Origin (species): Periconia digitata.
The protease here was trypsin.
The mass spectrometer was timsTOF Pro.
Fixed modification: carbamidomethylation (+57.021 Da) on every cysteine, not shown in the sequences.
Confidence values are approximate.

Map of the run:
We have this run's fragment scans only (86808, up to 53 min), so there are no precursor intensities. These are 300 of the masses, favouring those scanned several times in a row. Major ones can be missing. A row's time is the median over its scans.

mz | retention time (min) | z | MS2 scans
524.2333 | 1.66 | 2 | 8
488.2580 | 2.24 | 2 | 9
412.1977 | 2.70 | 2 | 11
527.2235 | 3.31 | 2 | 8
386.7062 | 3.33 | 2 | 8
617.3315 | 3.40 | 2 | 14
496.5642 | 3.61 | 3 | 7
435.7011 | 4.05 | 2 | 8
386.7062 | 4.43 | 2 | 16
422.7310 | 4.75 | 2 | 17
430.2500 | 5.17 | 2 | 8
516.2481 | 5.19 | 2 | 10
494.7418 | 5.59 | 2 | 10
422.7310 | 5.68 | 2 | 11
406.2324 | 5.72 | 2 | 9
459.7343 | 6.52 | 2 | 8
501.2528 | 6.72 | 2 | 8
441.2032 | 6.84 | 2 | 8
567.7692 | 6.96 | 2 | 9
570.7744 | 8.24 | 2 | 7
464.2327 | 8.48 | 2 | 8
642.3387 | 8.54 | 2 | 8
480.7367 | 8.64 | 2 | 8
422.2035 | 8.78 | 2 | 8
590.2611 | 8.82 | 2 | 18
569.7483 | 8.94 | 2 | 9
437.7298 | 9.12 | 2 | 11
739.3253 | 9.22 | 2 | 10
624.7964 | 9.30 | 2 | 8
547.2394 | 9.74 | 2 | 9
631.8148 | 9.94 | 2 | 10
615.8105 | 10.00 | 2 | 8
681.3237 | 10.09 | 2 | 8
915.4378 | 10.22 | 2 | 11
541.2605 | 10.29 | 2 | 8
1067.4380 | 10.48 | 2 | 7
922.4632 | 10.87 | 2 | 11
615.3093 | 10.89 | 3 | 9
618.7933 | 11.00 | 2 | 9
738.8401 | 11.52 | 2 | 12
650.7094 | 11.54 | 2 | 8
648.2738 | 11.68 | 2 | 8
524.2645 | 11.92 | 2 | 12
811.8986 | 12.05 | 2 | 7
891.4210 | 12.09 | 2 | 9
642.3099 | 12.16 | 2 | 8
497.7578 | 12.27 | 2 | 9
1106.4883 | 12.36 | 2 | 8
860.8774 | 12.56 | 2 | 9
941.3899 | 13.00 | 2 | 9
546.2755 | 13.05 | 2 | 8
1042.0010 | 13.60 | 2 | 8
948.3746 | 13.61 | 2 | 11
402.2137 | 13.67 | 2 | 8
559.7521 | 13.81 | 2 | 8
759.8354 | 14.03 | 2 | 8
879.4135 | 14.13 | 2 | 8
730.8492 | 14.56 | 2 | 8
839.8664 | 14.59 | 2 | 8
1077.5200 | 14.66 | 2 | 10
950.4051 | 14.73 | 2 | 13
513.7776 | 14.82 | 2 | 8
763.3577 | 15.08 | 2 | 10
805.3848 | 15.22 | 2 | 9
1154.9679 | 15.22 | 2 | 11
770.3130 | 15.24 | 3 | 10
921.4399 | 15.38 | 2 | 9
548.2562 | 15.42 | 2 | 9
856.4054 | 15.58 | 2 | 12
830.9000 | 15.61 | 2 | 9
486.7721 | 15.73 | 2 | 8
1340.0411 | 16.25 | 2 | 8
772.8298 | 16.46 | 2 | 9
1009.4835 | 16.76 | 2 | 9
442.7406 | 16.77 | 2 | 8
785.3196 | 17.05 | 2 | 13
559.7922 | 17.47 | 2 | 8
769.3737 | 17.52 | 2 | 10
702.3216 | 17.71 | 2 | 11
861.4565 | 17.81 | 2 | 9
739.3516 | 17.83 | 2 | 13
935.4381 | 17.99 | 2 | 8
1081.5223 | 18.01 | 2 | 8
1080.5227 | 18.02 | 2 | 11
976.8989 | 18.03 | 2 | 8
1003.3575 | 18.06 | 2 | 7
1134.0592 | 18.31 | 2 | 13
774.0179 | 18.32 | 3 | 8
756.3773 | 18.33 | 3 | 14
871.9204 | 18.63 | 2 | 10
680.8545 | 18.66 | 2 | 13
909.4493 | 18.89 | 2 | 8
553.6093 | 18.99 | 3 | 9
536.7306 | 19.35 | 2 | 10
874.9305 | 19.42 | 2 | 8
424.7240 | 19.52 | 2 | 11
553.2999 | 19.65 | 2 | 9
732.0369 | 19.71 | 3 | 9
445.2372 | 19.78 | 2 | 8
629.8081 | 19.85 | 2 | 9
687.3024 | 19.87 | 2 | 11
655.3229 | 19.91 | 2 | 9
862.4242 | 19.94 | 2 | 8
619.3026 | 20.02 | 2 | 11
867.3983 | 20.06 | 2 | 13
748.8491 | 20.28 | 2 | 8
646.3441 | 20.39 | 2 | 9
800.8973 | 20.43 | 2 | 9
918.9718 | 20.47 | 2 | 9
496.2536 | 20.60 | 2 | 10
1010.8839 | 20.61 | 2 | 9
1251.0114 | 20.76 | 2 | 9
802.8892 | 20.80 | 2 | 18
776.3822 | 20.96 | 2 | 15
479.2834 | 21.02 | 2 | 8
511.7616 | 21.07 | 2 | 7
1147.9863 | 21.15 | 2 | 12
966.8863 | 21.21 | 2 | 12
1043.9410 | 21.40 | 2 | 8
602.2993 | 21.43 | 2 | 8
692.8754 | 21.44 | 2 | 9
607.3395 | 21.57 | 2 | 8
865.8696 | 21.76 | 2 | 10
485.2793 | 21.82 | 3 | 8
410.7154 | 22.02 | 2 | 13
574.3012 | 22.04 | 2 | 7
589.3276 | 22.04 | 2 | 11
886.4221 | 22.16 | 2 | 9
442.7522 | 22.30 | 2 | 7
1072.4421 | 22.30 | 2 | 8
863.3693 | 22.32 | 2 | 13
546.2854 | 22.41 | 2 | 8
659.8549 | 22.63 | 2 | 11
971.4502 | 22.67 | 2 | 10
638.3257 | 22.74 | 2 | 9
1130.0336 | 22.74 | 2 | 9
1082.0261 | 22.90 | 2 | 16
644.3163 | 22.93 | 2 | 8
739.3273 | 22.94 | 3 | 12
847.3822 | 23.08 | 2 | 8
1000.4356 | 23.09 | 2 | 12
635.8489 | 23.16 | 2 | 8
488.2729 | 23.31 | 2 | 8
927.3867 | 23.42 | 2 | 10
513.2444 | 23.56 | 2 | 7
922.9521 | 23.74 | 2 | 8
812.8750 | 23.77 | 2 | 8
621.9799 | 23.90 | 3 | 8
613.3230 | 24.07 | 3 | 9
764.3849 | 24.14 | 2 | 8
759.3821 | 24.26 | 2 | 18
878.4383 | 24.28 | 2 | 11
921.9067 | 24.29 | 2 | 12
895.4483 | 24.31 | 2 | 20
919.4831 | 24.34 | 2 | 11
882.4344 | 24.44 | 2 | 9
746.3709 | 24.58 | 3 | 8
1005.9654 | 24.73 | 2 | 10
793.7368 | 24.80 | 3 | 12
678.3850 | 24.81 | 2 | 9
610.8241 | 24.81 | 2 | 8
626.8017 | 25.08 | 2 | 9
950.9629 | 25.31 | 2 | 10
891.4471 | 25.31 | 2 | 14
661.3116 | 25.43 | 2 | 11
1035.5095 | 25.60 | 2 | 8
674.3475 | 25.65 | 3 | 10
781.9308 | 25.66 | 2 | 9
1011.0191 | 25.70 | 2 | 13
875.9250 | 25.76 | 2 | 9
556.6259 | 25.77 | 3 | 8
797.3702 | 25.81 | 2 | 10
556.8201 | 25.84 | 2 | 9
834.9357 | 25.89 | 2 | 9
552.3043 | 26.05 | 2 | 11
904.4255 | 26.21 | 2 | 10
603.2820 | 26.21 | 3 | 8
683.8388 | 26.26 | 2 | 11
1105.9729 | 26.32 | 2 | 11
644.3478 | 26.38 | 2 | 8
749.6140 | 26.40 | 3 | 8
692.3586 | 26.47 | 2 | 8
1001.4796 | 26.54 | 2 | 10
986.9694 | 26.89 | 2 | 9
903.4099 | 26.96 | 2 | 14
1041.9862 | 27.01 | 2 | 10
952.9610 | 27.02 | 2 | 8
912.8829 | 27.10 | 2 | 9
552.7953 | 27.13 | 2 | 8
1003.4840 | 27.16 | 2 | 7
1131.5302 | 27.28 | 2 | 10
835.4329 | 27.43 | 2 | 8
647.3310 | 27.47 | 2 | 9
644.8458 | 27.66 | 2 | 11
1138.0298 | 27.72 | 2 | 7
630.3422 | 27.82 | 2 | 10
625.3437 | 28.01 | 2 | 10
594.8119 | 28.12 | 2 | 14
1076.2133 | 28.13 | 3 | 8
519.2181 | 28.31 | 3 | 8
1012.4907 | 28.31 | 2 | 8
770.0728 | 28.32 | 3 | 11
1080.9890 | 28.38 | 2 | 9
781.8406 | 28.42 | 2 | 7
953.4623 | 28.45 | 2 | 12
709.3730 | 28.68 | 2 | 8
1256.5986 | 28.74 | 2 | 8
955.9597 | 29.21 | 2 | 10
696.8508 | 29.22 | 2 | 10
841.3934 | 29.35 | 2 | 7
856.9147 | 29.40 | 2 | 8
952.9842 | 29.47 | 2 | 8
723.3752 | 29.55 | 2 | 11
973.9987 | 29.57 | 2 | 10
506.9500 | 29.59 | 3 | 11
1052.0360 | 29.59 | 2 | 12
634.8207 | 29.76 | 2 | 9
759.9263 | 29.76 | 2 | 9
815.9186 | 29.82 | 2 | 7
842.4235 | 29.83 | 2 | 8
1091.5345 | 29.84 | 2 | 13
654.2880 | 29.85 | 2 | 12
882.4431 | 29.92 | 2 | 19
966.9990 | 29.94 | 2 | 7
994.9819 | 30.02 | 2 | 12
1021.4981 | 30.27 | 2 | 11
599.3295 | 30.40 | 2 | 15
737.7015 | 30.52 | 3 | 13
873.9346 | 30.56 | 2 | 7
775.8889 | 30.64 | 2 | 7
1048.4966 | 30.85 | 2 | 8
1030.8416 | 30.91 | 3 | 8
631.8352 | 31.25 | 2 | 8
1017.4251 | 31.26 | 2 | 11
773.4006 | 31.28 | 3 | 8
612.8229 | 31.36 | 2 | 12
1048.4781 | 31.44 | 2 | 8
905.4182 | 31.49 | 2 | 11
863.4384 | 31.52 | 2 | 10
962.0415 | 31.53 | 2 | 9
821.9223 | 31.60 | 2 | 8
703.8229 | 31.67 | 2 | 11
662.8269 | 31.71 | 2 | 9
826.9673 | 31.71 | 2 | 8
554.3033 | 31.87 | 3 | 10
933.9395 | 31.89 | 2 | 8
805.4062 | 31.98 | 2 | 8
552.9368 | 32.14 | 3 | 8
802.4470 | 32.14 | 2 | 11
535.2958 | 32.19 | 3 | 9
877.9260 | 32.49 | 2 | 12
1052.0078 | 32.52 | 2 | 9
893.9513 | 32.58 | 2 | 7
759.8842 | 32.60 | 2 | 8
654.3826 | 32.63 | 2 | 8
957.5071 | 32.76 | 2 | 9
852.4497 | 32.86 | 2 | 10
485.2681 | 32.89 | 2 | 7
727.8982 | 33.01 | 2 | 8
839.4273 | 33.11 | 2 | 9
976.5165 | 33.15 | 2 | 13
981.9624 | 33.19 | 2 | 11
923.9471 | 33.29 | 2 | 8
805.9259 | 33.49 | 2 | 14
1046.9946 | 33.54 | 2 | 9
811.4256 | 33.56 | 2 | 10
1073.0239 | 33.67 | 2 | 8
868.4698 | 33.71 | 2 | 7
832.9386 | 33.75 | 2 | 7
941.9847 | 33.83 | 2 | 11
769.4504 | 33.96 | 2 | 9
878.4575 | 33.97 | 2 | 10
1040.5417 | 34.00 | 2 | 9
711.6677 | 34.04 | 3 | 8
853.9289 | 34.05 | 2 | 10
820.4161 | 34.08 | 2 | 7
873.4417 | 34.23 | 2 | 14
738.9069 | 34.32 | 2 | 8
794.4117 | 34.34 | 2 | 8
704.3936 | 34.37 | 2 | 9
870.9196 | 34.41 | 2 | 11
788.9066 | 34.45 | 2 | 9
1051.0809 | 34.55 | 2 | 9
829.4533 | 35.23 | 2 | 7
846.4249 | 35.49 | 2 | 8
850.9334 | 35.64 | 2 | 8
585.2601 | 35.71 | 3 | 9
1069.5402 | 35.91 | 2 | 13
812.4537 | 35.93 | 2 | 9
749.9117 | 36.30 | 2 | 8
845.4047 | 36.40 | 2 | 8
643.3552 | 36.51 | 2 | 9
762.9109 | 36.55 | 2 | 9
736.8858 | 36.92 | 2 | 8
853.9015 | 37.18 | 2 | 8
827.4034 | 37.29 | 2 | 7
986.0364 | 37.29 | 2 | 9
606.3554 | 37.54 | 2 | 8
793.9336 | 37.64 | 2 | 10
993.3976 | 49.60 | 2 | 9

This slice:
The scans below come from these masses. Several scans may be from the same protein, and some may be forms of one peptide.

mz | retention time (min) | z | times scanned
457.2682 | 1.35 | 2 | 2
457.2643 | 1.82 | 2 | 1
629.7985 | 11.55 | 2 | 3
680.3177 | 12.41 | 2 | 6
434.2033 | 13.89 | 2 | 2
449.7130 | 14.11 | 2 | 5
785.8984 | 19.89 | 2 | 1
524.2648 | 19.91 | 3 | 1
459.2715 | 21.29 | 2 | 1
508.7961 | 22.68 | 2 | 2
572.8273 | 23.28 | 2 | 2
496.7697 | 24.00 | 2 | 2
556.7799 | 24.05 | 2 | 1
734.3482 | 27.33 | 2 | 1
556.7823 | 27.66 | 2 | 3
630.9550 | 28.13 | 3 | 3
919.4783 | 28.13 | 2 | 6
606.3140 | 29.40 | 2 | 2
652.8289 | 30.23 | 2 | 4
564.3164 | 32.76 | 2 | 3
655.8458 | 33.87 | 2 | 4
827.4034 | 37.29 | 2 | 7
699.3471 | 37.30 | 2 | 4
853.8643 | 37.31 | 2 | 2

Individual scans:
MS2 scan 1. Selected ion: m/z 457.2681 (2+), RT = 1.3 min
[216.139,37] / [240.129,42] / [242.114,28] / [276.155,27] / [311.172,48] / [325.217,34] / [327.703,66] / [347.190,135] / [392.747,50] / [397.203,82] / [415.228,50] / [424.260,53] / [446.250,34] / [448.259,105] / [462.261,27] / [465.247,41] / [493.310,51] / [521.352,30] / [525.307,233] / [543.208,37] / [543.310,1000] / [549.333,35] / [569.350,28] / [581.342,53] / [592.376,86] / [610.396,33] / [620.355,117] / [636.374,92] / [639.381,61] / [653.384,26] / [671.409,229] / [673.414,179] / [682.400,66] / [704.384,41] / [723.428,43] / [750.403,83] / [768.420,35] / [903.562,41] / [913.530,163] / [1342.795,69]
Suggested sequence: ELKPVAEK
Probability: 0.98
Source protein: Protein disulfide-isomerase (PDIGIT_LOCUS11602, A0A9W4UND8)
Explained peaks: 276.155 is y2, 347.190 is y3, 392.747 is y7²⁺, 397.203 is int(PVAE), 448.259 is precursor-H2O²⁺, 543.310 is y5, 549.333 is b5-H2O, 671.409 is y6, 750.403 is b7-NH3, 913.530 is precursor

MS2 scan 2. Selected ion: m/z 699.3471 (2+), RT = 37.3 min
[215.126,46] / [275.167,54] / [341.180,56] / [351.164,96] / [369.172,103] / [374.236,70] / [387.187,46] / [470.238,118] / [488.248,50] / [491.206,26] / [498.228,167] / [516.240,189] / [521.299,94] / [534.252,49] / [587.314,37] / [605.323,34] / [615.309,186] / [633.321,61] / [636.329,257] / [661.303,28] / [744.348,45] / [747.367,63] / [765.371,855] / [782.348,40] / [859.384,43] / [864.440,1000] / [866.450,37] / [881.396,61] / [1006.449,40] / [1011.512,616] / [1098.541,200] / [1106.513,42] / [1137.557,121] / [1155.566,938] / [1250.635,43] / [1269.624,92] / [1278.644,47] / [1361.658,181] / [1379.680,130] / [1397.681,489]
Suggested sequence: EIGSFVEDFVAGK
Probability: 0.99
Source protein: Protein disulfide-isomerase (PDIGIT_LOCUS11602, A0A9W4UND8)
Explained peaks: 275.167 is y3, 369.172 is b4-H2O, 374.236 is y4, 387.187 is b4, 516.240 is b5-H2O, 521.299 is y5, 534.252 is b5, 605.323 is a6, 615.309 is b6-H2O, 633.321 is b6, 636.329 is y6, 744.348 is b7-H2O, 747.367 is y7-H2O, 765.371 is y7, 859.384 is b8-H2O, 864.440 is y8, 1006.449 is b9-H2O, 1011.512 is y9, 1098.541 is y10, 1137.557 is y11-H2O, 1155.566 is y11, 1250.635 is y12-H2O, 1397.681 is precursor

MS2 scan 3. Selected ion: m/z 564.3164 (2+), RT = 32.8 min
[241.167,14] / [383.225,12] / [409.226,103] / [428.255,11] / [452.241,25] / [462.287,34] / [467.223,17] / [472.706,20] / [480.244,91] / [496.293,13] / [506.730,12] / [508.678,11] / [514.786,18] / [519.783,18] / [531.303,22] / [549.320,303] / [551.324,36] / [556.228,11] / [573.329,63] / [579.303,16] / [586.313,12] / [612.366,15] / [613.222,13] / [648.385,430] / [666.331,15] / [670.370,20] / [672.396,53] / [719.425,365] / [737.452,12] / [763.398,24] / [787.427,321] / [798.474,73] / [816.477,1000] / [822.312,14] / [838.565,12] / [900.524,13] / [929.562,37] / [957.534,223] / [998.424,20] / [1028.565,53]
Suggested sequence: (-17.03)-QSLPAVSTLTK
Probability: 0.99
Source protein: Protein disulfide-isomerase (PDIGIT_LOCUS11602, A0A9W4UND8)
Explained peaks: 462.287 is y4, 480.244 is b5, 531.303 is y5-H2O, 549.320 is y5, 579.303 is b6, 648.385 is y6, 666.331 is b7, 719.425 is y7, 798.474 is y8-H2O, 816.477 is y8, 929.562 is y9

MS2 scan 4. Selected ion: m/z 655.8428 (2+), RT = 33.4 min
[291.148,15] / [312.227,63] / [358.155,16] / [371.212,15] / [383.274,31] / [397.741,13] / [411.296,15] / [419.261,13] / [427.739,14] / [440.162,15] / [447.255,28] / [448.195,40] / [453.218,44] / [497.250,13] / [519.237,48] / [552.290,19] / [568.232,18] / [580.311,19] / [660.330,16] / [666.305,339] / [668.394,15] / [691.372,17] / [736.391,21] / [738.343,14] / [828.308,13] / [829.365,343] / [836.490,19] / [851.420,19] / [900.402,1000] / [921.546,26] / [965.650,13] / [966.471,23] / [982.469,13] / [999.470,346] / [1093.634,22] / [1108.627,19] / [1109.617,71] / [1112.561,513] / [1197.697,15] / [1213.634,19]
Suggested sequence: VVLVAYFAADDK
Probability: 0.99
Source protein: Protein disulfide-isomerase (PDIGIT_LOCUS11602, A0A9W4UND8)
Explained peaks: 312.227 is b3, 411.296 is b4, 447.255 is int(LVAY), 448.195 is y4, 519.237 is y5, 666.305 is y6, 829.365 is y7, 900.402 is y8, 999.470 is y9, 1112.561 is y10

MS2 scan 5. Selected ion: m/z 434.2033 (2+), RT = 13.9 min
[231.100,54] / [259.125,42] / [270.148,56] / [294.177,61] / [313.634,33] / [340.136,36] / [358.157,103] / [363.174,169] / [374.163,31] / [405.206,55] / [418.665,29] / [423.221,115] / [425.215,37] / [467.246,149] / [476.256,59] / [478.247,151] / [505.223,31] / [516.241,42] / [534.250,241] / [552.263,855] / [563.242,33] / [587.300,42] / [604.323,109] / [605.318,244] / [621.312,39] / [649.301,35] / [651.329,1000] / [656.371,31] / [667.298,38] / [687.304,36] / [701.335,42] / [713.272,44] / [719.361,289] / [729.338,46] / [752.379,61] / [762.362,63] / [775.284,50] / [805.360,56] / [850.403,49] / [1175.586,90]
Suggested sequence: DTVEEFK
Probability: 0.99
Source protein: Protein disulfide-isomerase (PDIGIT_LOCUS11602, A0A9W4UND8)
Explained peaks: 294.177 is y2, 358.157 is int(VEE), 405.206 is y3-H2O, 423.221 is y3, 505.223 is int(VEEF), 534.250 is y4-H2O, 552.263 is y4, 651.329 is y5, 752.379 is y6

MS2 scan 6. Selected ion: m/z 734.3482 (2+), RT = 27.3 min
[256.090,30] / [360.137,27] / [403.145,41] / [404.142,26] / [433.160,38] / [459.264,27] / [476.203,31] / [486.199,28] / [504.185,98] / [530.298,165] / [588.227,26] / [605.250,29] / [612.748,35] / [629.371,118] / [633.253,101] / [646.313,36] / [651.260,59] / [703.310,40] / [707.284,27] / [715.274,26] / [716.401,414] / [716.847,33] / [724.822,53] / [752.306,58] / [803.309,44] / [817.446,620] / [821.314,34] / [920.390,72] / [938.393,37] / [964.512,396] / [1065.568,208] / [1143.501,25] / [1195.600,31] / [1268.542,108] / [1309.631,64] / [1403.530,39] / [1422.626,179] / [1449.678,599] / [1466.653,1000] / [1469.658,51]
Suggested sequence: ASN(+0.98)ETFTSVANGLR
Probability: 0.95
Source protein: Protein disulfide-isomerase (PDIGIT_LOCUS11602, A0A9W4UND8)
Explained peaks: 256.090 is b3-H2O, 403.145 is b4, 459.264 is y4, 504.185 is b5, 530.298 is y5, 629.371 is y6, 633.253 is b6-H2O, 646.313 is y12-H2O²⁺, 651.260 is b6, 716.401 is y7, 752.306 is b7, 817.446 is y8, 821.314 is b8-H2O, 920.390 is b9-H2O, 938.393 is b9, 964.512 is y9, 1065.568 is y10, 1309.631 is y12

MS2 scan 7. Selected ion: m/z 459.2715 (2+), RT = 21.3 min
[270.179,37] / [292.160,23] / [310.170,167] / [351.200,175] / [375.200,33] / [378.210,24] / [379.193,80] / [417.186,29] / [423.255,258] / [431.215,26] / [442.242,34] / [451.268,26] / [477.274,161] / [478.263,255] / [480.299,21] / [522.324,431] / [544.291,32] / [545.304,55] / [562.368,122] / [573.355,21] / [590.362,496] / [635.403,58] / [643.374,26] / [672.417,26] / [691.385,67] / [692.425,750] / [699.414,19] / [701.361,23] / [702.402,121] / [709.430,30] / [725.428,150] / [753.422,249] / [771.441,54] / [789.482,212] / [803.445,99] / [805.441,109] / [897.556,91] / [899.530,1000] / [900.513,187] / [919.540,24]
Suggested sequence: QPGLVLYK
Probability: 0.99
Source protein: Protein disulfide-isomerase (PDIGIT_LOCUS11602, A0A9W4UND8)
Explained peaks: 270.179 is int(GLV), 292.160 is y2-H2O, 310.170 is y2, 378.210 is b4-H2O, 379.193 is b4-NH3, 423.255 is y3, 477.274 is b5-H2O, 478.263 is b5-NH3, 522.324 is y4, 590.362 is b6-H2O, 635.403 is y5, 643.374 is int(PGLVLY), 692.425 is y6, 753.422 is b7-H2O, 771.441 is b7, 789.482 is y7

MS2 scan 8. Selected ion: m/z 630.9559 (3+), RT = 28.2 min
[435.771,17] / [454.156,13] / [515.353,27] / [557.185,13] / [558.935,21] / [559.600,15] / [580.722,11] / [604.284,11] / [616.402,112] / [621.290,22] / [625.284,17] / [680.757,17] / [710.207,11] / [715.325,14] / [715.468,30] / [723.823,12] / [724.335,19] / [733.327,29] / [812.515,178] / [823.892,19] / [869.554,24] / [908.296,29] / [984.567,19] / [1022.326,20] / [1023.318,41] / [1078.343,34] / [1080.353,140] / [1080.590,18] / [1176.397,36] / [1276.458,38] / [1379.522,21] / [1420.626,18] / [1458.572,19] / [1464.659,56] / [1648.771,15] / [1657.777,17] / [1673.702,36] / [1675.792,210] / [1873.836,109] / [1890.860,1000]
Suggested sequence: SEPIPESNDGPVTVVVAK + an iron(III) ion in place of three protons (+52.911 Da) (site open)
Probability: 0.40
Source protein: Protein disulfide-isomerase (PDIGIT_LOCUS11602, A0A9W4UND8), if the peptide is right
Explained peaks: 515.353 is y5, 558.935 is y16³⁺, 616.402 is y6, 625.284 is precursor-NH3³⁺, 715.468 is y7, 723.823 is y14-H2O²⁺, 812.515 is y8, 869.554 is y9, 984.567 is y10, 1022.326 is b9, 1080.590 is y11-H2O, 1176.397 is b11, 1458.572 is b14-NH3, 1464.659 is y14, 1657.777 is y16-NH3, 1673.702 is b16, 1890.860 is precursor

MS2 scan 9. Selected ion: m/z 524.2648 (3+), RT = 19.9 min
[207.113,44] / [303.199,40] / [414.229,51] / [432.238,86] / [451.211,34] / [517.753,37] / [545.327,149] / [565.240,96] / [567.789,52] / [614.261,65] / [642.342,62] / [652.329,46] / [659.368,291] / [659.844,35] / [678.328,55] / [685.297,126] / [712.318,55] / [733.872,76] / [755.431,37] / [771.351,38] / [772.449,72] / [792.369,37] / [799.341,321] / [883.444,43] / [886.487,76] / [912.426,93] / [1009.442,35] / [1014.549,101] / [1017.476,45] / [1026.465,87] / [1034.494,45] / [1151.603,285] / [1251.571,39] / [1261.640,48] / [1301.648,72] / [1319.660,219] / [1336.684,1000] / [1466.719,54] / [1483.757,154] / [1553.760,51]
Suggested sequence: SFGQHGANLNLEVGK
Probability: 0.99
Source protein: Protein disulfide-isomerase (PDIGIT_LOCUS11602, A0A9W4UND8)
Explained peaks: 207.113 is a2, 303.199 is y3, 414.229 is y4-H2O, 432.238 is y4, 545.327 is y5, 567.789 is y11-NH3²⁺, 614.261 is b6, 642.342 is y6-NH3, 659.368 is y6, 659.844 is y13-H2O²⁺, 685.297 is b7, 733.872 is y14-NH3²⁺, 755.431 is y7-NH3, 771.351 is a8, 772.449 is y7, 799.341 is b8, 886.487 is y8, 912.426 is b9, 1009.442 is b10-NH3, 1014.549 is y10, 1026.465 is b10, 1151.603 is y11, 1251.571 is b12-NH3, 1261.640 is y12-H2O, 1319.660 is y13-NH3, 1336.684 is y13, 1466.719 is y14-NH3, 1483.757 is y14

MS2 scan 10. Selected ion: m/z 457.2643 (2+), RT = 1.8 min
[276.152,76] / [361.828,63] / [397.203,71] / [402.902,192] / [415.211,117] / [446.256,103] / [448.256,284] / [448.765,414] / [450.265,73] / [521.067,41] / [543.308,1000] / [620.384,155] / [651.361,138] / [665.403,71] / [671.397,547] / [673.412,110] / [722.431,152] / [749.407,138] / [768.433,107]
Same precursor as scan 1. The peaks in common include scan 1's y2, y5 and y6.
Suggested sequence: ELKPVAEK
Probability: 0.95
Source protein: Protein disulfide-isomerase (PDIGIT_LOCUS11602, A0A9W4UND8)
Explained peaks: 276.152 is y2, 446.256 is y4, 448.765 is precursor-NH3²⁺, 450.265 is b4-H2O, 543.308 is y5, 620.384 is b6-H2O, 671.397 is y6, 749.407 is b7-H2O

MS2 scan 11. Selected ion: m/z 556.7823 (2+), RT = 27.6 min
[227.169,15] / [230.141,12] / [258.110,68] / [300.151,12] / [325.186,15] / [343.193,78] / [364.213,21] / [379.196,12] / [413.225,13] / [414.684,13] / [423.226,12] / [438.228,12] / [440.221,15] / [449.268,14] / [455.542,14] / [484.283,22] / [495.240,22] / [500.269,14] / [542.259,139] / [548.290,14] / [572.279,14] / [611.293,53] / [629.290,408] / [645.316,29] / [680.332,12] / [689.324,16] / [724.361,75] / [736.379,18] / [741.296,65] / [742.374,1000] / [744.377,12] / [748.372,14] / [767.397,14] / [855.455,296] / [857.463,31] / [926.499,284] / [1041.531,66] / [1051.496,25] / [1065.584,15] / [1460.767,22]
Suggested sequence: ADAIISYMTK
Probability: 0.99
Source protein: Protein disulfide-isomerase (PDIGIT_LOCUS11602, A0A9W4UND8)
Explained peaks: 258.110 is b3, 300.151 is int(DAI), 379.196 is y3, 484.283 is b5, 542.259 is y4, 611.293 is y5-H2O, 629.290 is y5, 724.361 is y6-H2O, 742.374 is y6, 855.455 is y7, 926.499 is y8, 1041.531 is y9

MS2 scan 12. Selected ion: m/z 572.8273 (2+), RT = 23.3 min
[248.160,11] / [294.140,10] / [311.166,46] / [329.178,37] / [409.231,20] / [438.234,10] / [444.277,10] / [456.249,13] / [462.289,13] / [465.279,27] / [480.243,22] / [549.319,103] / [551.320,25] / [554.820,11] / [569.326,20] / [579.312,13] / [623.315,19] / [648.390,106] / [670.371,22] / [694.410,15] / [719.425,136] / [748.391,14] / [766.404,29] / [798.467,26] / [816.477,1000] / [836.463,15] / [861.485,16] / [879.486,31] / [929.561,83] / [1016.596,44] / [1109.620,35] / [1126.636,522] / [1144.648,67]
Compared with scan 3, the neutral mass is about 17.02 Da heavier. The peaks in common include scan 3's y4, y5, y6, y7, y8 and y9.
Suggested sequence: QSLPAVSTLTK
Probability: 0.99
Source protein: Protein disulfide-isomerase (PDIGIT_LOCUS11602, A0A9W4UND8)
Explained peaks: 248.160 is y2, 311.166 is b3-H2O, 329.178 is b3, 444.277 is y4-H2O, 462.289 is y4, 465.279 is y9²⁺, 480.243 is b5-NH3, 549.319 is y5, 569.326 is int(PAVSTL), 579.312 is b6-NH3, 648.390 is y6, 719.425 is y7, 766.404 is b8-H2O, 798.467 is y8-H2O, 816.477 is y8, 879.486 is b9-H2O, 929.561 is y9, 1016.596 is y10, 1144.648 is precursor

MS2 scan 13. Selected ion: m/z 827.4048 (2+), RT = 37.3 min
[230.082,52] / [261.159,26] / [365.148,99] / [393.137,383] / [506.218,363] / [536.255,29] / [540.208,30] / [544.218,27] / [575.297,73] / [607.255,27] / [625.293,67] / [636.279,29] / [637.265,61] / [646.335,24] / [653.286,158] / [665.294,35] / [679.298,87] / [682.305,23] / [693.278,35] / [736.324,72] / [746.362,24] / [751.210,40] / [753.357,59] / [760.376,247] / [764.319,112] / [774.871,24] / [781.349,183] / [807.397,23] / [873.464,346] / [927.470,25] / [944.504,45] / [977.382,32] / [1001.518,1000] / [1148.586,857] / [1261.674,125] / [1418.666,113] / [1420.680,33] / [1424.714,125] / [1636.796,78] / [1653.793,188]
Suggested sequence: DNYLFGAINDAELAK
Probability: 0.98
Source protein: Protein disulfide-isomerase (PDIGIT_LOCUS11602, A0A9W4UND8)
Explained peaks: 261.159 is int(LF), 365.148 is a3, 393.137 is b3, 506.218 is b4, 625.293 is a5, 646.335 is y6, 653.286 is b5, 693.278 is b6-NH3, 760.376 is y7, 764.319 is b7-NH3, 781.349 is b7, 873.464 is y8, 927.470 is y9-NH3, 944.504 is y9, 1001.518 is y10, 1148.586 is y11, 1261.674 is y12, 1418.666 is b13-H2O, 1424.714 is y13, 1653.793 is precursor

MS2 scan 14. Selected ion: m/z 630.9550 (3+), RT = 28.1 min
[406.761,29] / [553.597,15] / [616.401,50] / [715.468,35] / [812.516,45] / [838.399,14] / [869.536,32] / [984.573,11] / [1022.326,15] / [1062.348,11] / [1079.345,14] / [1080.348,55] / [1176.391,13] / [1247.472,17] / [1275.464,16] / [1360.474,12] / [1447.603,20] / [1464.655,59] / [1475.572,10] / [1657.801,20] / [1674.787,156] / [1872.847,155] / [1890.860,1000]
Suggested sequence: SEPIPESNDGPVTVVVAK plus an iron(III) ion in place of three protons (+52.911 Da), site not determined
Probability: 0.40
Source protein: Protein disulfide-isomerase (PDIGIT_LOCUS11602, A0A9W4UND8), if the peptide is right
Explained peaks: 406.761 is y8²⁺, 616.401 is y6, 715.468 is y7, 812.516 is y8, 869.536 is y9, 984.573 is y10, 1022.326 is b9, 1079.345 is b10, 1176.391 is b11, 1247.472 is a12, 1275.464 is b12, 1447.603 is y14-NH3, 1464.655 is y14, 1475.572 is b14, 1674.787 is y16, 1890.860 is precursor

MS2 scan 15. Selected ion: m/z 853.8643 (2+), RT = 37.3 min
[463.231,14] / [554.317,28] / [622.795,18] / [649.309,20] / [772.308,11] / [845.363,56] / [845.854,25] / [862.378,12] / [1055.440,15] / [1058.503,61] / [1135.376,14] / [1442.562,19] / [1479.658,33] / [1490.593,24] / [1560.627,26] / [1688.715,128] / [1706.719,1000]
Suggested sequence: no peptide assigned

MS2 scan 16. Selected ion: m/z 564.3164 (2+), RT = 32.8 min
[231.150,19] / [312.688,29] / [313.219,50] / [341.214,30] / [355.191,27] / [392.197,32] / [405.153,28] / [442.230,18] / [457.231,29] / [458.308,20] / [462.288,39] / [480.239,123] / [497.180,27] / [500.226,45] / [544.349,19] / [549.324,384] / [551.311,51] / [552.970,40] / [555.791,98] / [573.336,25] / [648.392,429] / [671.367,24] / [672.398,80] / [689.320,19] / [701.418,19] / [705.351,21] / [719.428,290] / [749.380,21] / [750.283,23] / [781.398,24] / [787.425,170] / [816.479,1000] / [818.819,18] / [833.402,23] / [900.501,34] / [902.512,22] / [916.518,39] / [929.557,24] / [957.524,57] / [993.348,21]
Same precursor as scan 3 and at about the same time. The peaks in common include scan 3's b5, y4, y5, y6, y7, y8 and y9.
Suggested sequence: (-17.03)-QSLPAVSTLTK
Probability: 0.99
Source protein: Protein disulfide-isomerase (PDIGIT_LOCUS11602, A0A9W4UND8)
Explained peaks: 462.288 is y4, 480.239 is b5, 549.324 is y5, 648.392 is y6, 701.418 is y7-H2O, 719.428 is y7, 749.380 is b8-H2O, 816.479 is y8, 929.557 is y9

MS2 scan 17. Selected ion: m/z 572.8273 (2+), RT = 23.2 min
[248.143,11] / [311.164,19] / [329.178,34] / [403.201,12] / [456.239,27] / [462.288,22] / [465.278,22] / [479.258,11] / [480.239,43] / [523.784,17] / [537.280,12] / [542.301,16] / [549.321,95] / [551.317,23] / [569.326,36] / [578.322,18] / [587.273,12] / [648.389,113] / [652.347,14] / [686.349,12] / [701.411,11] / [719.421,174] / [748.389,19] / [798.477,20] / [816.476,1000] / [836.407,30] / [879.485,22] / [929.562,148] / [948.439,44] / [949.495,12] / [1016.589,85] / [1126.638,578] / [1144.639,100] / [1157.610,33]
Same precursor as scan 12 and at about the same time. The peaks in common include scan 12's y4, y5, y6, y7, y8, y9, y9²⁺ and y10.
Suggested sequence: QSLPAVSTLTK
Probability: 0.99
Source protein: Protein disulfide-isomerase (PDIGIT_LOCUS11602, A0A9W4UND8)
Explained peaks: 311.164 is b3-H2O, 329.178 is b3, 456.239 is int(PAVST), 462.288 is y4, 465.278 is y9²⁺, 479.258 is b5-H2O, 480.239 is b5-NH3, 549.321 is y5, 569.326 is int(PAVSTL), 578.322 is b6-H2O, 648.389 is y6, 701.411 is y7-H2O, 719.421 is y7, 798.477 is y8-H2O, 816.476 is y8, 879.485 is b9-H2O, 929.562 is y9, 1016.589 is y10, 1144.639 is precursor

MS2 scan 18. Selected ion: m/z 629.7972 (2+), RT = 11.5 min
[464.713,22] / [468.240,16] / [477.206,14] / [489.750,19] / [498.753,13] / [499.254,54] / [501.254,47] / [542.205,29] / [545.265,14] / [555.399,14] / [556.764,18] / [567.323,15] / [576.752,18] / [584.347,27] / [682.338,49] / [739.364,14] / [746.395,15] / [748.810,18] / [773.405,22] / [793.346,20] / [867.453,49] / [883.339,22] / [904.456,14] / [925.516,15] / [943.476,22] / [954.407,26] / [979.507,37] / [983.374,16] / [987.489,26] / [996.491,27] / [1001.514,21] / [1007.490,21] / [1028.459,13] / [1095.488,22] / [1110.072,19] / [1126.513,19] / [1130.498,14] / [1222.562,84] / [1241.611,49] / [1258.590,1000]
Suggested sequence: FDEGKDVYTGK
Probability: 0.90
Source protein: Protein disulfide-isomerase (PDIGIT_LOCUS11602, A0A9W4UND8)
Explained peaks: 468.240 is y4, 489.750 is y9-H2O²⁺, 498.753 is y9²⁺, 567.323 is y5, 682.338 is y6, 867.453 is y8, 954.407 is b8, 996.491 is y9, 1258.590 is precursor

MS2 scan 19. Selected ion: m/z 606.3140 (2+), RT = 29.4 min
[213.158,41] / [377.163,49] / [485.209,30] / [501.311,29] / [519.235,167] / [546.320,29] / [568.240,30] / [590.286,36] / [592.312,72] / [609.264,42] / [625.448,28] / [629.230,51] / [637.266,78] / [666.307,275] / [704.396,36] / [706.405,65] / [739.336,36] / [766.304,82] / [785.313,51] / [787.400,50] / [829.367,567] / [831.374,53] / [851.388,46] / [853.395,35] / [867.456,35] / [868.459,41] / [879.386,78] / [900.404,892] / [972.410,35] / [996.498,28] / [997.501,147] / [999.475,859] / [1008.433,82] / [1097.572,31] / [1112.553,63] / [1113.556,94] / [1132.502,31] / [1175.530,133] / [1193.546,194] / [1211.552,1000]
Compared with scan 4, this peptide measures about 99.06 Da lighter. The peaks in common include that scan's y5, y6, y7, y8, y9 and y10.
Suggested sequence: VLVAYFAADDK
Probability: 0.99
Source protein: Protein disulfide-isomerase (PDIGIT_LOCUS11602, A0A9W4UND8)
Explained peaks: 213.158 is b2, 377.163 is y3, 519.235 is y5, 546.320 is b5, 666.307 is y6, 829.367 is y7, 900.404 is y8, 999.475 is y9, 1112.553 is y10

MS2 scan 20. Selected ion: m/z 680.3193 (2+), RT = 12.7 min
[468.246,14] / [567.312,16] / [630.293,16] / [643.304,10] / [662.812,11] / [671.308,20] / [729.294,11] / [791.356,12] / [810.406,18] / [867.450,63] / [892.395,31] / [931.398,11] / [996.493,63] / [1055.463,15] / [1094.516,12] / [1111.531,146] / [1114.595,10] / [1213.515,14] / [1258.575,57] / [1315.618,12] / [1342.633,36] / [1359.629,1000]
Against scan 18, the neutral mass is about 101.04 Da heavier. The peaks in common include that scan's y4, y5, y8 and y9. Shifted by that mass: scan 18's b8 to 1055.463 (b9 here).
Suggested sequence: TFDEGKDVYTGK
Probability: 0.99
Source protein: Protein disulfide-isomerase (PDIGIT_LOCUS11602, A0A9W4UND8)
Explained peaks: 468.246 is y4, 567.312 is y5, 671.308 is precursor-H2O²⁺, 867.450 is y8, 892.395 is b8, 996.493 is y9, 1055.463 is b9, 1094.516 is y10-NH3, 1111.531 is y10, 1213.515 is b11, 1258.575 is y11, 1359.629 is precursor

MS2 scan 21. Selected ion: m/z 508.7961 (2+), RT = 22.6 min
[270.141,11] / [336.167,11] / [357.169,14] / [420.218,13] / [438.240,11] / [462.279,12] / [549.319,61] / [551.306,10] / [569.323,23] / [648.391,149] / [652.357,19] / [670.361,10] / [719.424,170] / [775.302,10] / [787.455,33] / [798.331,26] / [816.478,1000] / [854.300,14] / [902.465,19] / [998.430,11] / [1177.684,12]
Compared with scan 12, this peptide measures about 128.06 Da lighter. The peaks in common include that scan's y5, y6, y7 and y8.
Suggested sequence: SLPAVSTLTK
Probability: 0.90
Source protein: Protein disulfide-isomerase (PDIGIT_LOCUS11602, A0A9W4UND8)
Explained peaks: 549.319 is y5, 648.391 is y6, 719.424 is y7, 816.478 is y8

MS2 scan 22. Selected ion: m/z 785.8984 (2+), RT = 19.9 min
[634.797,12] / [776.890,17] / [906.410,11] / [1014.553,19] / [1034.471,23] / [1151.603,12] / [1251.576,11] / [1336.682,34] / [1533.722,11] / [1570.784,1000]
The same neutral mass as scan 9, at another charge and at about the same time. Recurring here: that scan's y10, y11 and y13.
Suggested sequence: SFGQHGANLNLEVGK
Probability: 0.90
Source protein: Protein disulfide-isomerase (PDIGIT_LOCUS11602, A0A9W4UND8)
Explained peaks: 634.797 is b12²⁺, 776.890 is precursor-H2O²⁺, 1014.553 is y10, 1151.603 is y11, 1251.576 is b12-NH3, 1336.682 is y13

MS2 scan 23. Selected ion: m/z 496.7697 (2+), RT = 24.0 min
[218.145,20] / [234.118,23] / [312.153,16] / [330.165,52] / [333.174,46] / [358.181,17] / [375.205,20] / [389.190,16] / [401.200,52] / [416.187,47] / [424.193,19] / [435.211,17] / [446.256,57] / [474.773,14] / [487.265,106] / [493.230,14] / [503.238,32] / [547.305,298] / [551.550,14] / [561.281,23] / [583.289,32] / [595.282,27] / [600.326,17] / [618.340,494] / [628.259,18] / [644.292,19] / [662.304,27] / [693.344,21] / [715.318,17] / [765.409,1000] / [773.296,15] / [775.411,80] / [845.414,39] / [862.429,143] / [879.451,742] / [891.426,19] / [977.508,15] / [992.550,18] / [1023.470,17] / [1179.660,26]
Suggested sequence: INFATIDAK
Probability: 0.99
Source protein: Protein disulfide-isomerase (PDIGIT_LOCUS11602, A0A9W4UND8)
Explained peaks: 218.145 is y2, 312.153 is int(TID-H2O), 330.165 is int(TID), 333.174 is y3, 375.205 is b3, 401.200 is int(ATID), 446.256 is y4, 547.305 is y5, 600.326 is y6-H2O, 618.340 is y6, 765.409 is y7, 862.429 is y8-NH3, 879.451 is y8

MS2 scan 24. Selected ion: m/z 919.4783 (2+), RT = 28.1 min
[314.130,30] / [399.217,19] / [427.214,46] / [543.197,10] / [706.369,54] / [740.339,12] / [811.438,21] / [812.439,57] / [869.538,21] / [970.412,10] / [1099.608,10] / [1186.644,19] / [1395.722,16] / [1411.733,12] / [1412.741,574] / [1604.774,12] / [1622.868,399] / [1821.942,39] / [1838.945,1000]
Suggested sequence: SEPIPESNDGPVTVVVAK
Probability: 0.90
Source protein: Protein disulfide-isomerase (PDIGIT_LOCUS11602, A0A9W4UND8)
Explained peaks: 314.130 is b3, 399.217 is a4, 427.214 is b4, 706.369 is y14²⁺, 740.339 is b7, 811.438 is y16²⁺, 869.538 is y9, 1411.733 is y14

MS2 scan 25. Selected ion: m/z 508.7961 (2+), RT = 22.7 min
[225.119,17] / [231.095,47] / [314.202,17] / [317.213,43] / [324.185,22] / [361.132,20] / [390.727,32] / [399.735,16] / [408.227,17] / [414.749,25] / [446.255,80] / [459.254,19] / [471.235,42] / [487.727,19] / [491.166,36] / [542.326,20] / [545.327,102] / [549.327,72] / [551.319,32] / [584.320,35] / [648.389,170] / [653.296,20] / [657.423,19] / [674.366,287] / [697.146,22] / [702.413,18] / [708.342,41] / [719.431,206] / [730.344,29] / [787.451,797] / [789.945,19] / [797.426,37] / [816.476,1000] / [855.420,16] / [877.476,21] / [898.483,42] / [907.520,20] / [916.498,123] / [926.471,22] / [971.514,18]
Same precursor as scan 21 and at about the same time. The peaks in common include that scan's y5, y6, y7 and y8.
Suggested sequence: SLPAVSTLTK
Probability: 0.65
Source protein: Protein disulfide-isomerase (PDIGIT_LOCUS11602, A0A9W4UND8), if the peptide is right
Explained peaks: 399.735 is y8-H2O²⁺, 549.327 is y5, 648.389 is y6, 702.413 is y7-NH3, 719.431 is y7, 816.476 is y8

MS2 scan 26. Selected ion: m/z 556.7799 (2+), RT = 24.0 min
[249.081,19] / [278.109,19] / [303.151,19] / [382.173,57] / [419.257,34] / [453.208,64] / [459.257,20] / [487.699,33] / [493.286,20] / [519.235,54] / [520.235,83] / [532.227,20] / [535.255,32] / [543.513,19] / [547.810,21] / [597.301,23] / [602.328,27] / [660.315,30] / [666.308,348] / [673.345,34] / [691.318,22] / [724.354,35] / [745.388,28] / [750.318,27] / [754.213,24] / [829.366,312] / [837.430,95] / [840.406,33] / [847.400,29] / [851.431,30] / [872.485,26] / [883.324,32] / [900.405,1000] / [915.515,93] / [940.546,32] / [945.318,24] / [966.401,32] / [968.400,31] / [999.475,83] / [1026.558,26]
Relative to scan 19, this peptide measures about 99.07 Da lighter. Recurring here: that scan's y5, y6, y7, y8 and y9.
Suggested sequence: LVAYFAADDK
Probability: 0.99
Source protein: Protein disulfide-isomerase (PDIGIT_LOCUS11602, A0A9W4UND8)
Explained peaks: 382.173 is int(AYF), 453.208 is int(AYFA), 519.235 is y5, 666.308 is y6, 829.366 is y7, 851.431 is b8, 900.405 is y8, 999.475 is y9

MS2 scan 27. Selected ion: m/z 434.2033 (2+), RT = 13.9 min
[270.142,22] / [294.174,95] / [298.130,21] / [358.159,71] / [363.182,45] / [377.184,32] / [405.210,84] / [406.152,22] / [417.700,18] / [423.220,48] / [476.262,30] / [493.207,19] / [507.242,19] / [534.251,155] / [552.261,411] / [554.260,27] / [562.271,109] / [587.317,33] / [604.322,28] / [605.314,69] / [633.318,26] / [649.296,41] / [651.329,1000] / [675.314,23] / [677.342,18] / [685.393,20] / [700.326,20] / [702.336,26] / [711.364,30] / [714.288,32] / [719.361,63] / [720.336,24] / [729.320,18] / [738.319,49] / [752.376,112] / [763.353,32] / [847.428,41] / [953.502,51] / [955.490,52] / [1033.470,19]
The same precursor as scan 5 and at about the same time. Shared peaks include that scan's y3, y4, y5 and y6.
Suggested sequence: DTVEEFK
Probability: 0.95
Source protein: Protein disulfide-isomerase (PDIGIT_LOCUS11602, A0A9W4UND8)
Explained peaks: 358.159 is int(VEE), 405.210 is y3-H2O, 423.220 is y3, 534.251 is y4-H2O, 552.261 is y4, 633.318 is y5-H2O, 651.329 is y5, 752.376 is y6

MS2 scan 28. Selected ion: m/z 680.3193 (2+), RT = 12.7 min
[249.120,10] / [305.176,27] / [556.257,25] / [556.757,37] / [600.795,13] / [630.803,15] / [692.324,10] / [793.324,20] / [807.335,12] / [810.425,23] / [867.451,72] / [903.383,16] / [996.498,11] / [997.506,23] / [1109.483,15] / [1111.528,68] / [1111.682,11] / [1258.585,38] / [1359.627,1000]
The same precursor as scan 20 and at about the same time. Recurring here: that scan's y8, y9, y10 and y11.
Suggested sequence: TFDEGKDVYTGK
Probability: 0.99
Source protein: Protein disulfide-isomerase (PDIGIT_LOCUS11602, A0A9W4UND8)
Explained peaks: 249.120 is b2, 305.176 is y3, 556.257 is y10²⁺, 793.324 is b7, 810.425 is y7, 867.451 is y8, 996.498 is y9, 1111.528 is y10, 1258.585 is y11, 1359.627 is precursor

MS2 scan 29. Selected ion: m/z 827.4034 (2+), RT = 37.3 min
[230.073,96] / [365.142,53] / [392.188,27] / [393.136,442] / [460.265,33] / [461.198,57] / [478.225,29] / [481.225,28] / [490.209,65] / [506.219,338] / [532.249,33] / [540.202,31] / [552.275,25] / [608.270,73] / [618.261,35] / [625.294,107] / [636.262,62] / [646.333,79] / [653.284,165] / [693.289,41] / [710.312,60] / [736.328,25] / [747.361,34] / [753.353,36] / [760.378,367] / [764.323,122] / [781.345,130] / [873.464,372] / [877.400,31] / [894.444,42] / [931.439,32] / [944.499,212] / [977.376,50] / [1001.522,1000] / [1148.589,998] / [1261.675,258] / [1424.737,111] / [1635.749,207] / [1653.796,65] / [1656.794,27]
Same precursor as scan 13 and at about the same time. Shared peaks include scan 13's y6, y7, y8, y9, y10, y11, y12 and y13.
Suggested sequence: DNYLFGAINDAELAK
Probability: 0.99
Source protein: Protein disulfide-isomerase (PDIGIT_LOCUS11602, A0A9W4UND8)
Explained peaks: 230.073 is b2, 365.142 is a3, 393.136 is b3, 460.265 is y4, 478.225 is a4, 506.219 is b4, 625.294 is a5, 636.262 is b5-NH3, 646.333 is y6, 653.284 is b5, 693.289 is b6-NH3, 710.312 is b6, 753.353 is a7, 760.378 is y7, 764.323 is b7-NH3, 781.345 is b7, 873.464 is y8, 877.400 is b8-NH3, 894.444 is b8, 944.499 is y9, 1001.522 is y10, 1148.589 is y11, 1261.675 is y12, 1424.737 is y13, 1653.796 is precursor

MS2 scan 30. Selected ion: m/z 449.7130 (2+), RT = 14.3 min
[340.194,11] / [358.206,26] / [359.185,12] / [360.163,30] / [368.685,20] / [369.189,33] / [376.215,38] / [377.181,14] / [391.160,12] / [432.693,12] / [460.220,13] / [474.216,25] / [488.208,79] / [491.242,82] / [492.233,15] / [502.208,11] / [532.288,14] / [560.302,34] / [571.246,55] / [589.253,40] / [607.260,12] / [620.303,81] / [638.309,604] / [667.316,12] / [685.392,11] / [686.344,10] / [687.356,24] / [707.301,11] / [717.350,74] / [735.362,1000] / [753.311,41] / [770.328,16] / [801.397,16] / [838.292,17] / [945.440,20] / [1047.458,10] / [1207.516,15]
Suggested sequence: YPFDQTK
Probability: 0.99
Source protein: Protein disulfide-isomerase (PDIGIT_LOCUS11602, A0A9W4UND8)
Explained peaks: 358.206 is y3-H2O, 359.185 is y6-H2O²⁺, 376.215 is y3, 391.160 is int(FDQ), 474.216 is y4-NH3, 491.242 is y4, 620.303 is y5-H2O, 638.309 is y5, 717.350 is y6-H2O, 735.362 is y6

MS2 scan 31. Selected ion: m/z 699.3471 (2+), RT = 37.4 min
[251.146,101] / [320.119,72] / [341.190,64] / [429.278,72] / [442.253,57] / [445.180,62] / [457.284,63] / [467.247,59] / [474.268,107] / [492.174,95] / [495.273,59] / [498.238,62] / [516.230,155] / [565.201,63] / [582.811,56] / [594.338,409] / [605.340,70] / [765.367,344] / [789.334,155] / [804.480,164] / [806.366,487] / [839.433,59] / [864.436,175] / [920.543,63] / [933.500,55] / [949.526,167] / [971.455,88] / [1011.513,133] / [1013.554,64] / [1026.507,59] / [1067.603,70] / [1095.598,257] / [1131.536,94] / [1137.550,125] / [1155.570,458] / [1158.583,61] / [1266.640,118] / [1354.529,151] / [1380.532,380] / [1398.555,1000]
Same precursor as scan 2 and at about the same time. Shared peaks include that scan's y7, y8, y9 and y11.
Suggested sequence: EIGSFVEDFVAGK
Probability: 0.90
Source protein: Protein disulfide-isomerase (PDIGIT_LOCUS11602, A0A9W4UND8)
Explained peaks: 765.367 is y7, 864.436 is y8, 1011.513 is y9, 1137.550 is y11-H2O, 1155.570 is y11

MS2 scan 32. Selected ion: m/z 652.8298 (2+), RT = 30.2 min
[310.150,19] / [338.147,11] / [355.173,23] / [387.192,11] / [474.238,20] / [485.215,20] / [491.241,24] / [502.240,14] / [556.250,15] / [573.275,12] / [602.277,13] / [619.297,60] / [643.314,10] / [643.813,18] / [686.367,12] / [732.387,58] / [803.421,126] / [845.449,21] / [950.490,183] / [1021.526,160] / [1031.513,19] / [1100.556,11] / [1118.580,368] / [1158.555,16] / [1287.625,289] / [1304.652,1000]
Suggested sequence: WPAFAIQQTDK
Probability: 0.99
Source protein: Protein disulfide-isomerase (PDIGIT_LOCUS11602, A0A9W4UND8)
Explained peaks: 310.150 is y5²⁺, 355.173 is b3, 491.241 is y4, 502.240 is b4, 573.275 is b5, 602.277 is y5-NH3, 619.297 is y5, 686.367 is b6, 732.387 is y6, 803.421 is y7, 950.490 is y8, 1021.526 is y9, 1100.556 is y10-H2O, 1118.580 is y10, 1158.555 is b10, 1304.652 is precursor

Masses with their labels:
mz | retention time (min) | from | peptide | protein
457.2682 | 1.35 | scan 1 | ELKPVAEK | Protein disulfide-isomerase (A0A9W4UND8)
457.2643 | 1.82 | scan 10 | ELKPVAEK | Protein disulfide-isomerase (A0A9W4UND8)
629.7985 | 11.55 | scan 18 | FDEGKDVYTGK | Protein disulfide-isomerase (A0A9W4UND8)
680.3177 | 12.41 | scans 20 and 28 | TFDEGKDVYTGK | Protein disulfide-isomerase (A0A9W4UND8)
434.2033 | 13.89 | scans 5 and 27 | DTVEEFK | Protein disulfide-isomerase (A0A9W4UND8)
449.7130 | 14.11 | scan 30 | YPFDQTK | Protein disulfide-isomerase (A0A9W4UND8)
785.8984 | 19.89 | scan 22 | SFGQHGANLNLEVGK | Protein disulfide-isomerase (A0A9W4UND8)
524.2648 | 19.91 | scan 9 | SFGQHGANLNLEVGK | Protein disulfide-isomerase (A0A9W4UND8)
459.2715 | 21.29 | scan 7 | QPGLVLYK | Protein disulfide-isomerase (A0A9W4UND8)
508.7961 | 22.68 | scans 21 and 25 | SLPAVSTLTK | Protein disulfide-isomerase (A0A9W4UND8)
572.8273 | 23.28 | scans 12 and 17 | QSLPAVSTLTK | Protein disulfide-isomerase (A0A9W4UND8)
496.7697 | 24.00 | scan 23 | INFATIDAK | Protein disulfide-isomerase (A0A9W4UND8)
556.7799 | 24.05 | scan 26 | LVAYFAADDK | Protein disulfide-isomerase (A0A9W4UND8)
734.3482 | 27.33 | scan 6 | ASN(+0.98)ETFTSVANGLR | Protein disulfide-isomerase (A0A9W4UND8)
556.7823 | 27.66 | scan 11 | ADAIISYMTK | Protein disulfide-isomerase (A0A9W4UND8)
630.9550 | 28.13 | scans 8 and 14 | SEPIPESNDGPVTVVVAK plus an iron(III) ion in place of three protons (+52.911 Da), site not determined (only a guess) | Protein disulfide-isomerase (A0A9W4UND8), if the peptide is right
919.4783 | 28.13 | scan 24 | SEPIPESNDGPVTVVVAK | Protein disulfide-isomerase (A0A9W4UND8)
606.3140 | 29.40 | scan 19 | VLVAYFAADDK | Protein disulfide-isomerase (A0A9W4UND8)
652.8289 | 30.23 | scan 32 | WPAFAIQQTDK | Protein disulfide-isomerase (A0A9W4UND8)
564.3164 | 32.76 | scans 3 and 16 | (-17.03)-QSLPAVSTLTK | Protein disulfide-isomerase (A0A9W4UND8)
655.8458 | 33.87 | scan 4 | VVLVAYFAADDK | Protein disulfide-isomerase (A0A9W4UND8)
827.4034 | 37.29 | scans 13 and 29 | DNYLFGAINDAELAK | Protein disulfide-isomerase (A0A9W4UND8)
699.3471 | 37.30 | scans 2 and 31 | EIGSFVEDFVAGK | Protein disulfide-isomerase (A0A9W4UND8)
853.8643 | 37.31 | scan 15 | unassigned | -

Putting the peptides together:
- Scans 1, 2, 3, 4, 5, 6, 7, 9, 10, 11, 12, 13, 16, 17, 18, 19, 20, 21, 22, 23, 24, 26, 27, 28, 29, 30, 31 and 32: 19 peptides of Protein disulfide-isomerase (PDIGIT_LOCUS11602, A0A9W4UND8). These scans cover residues 112-139, 144-184, 190-209, 262-269, 274-308, 312-318, 324-336 and 343-360 of its 535 residues. Scans 8, 14 and 25 may belong here too.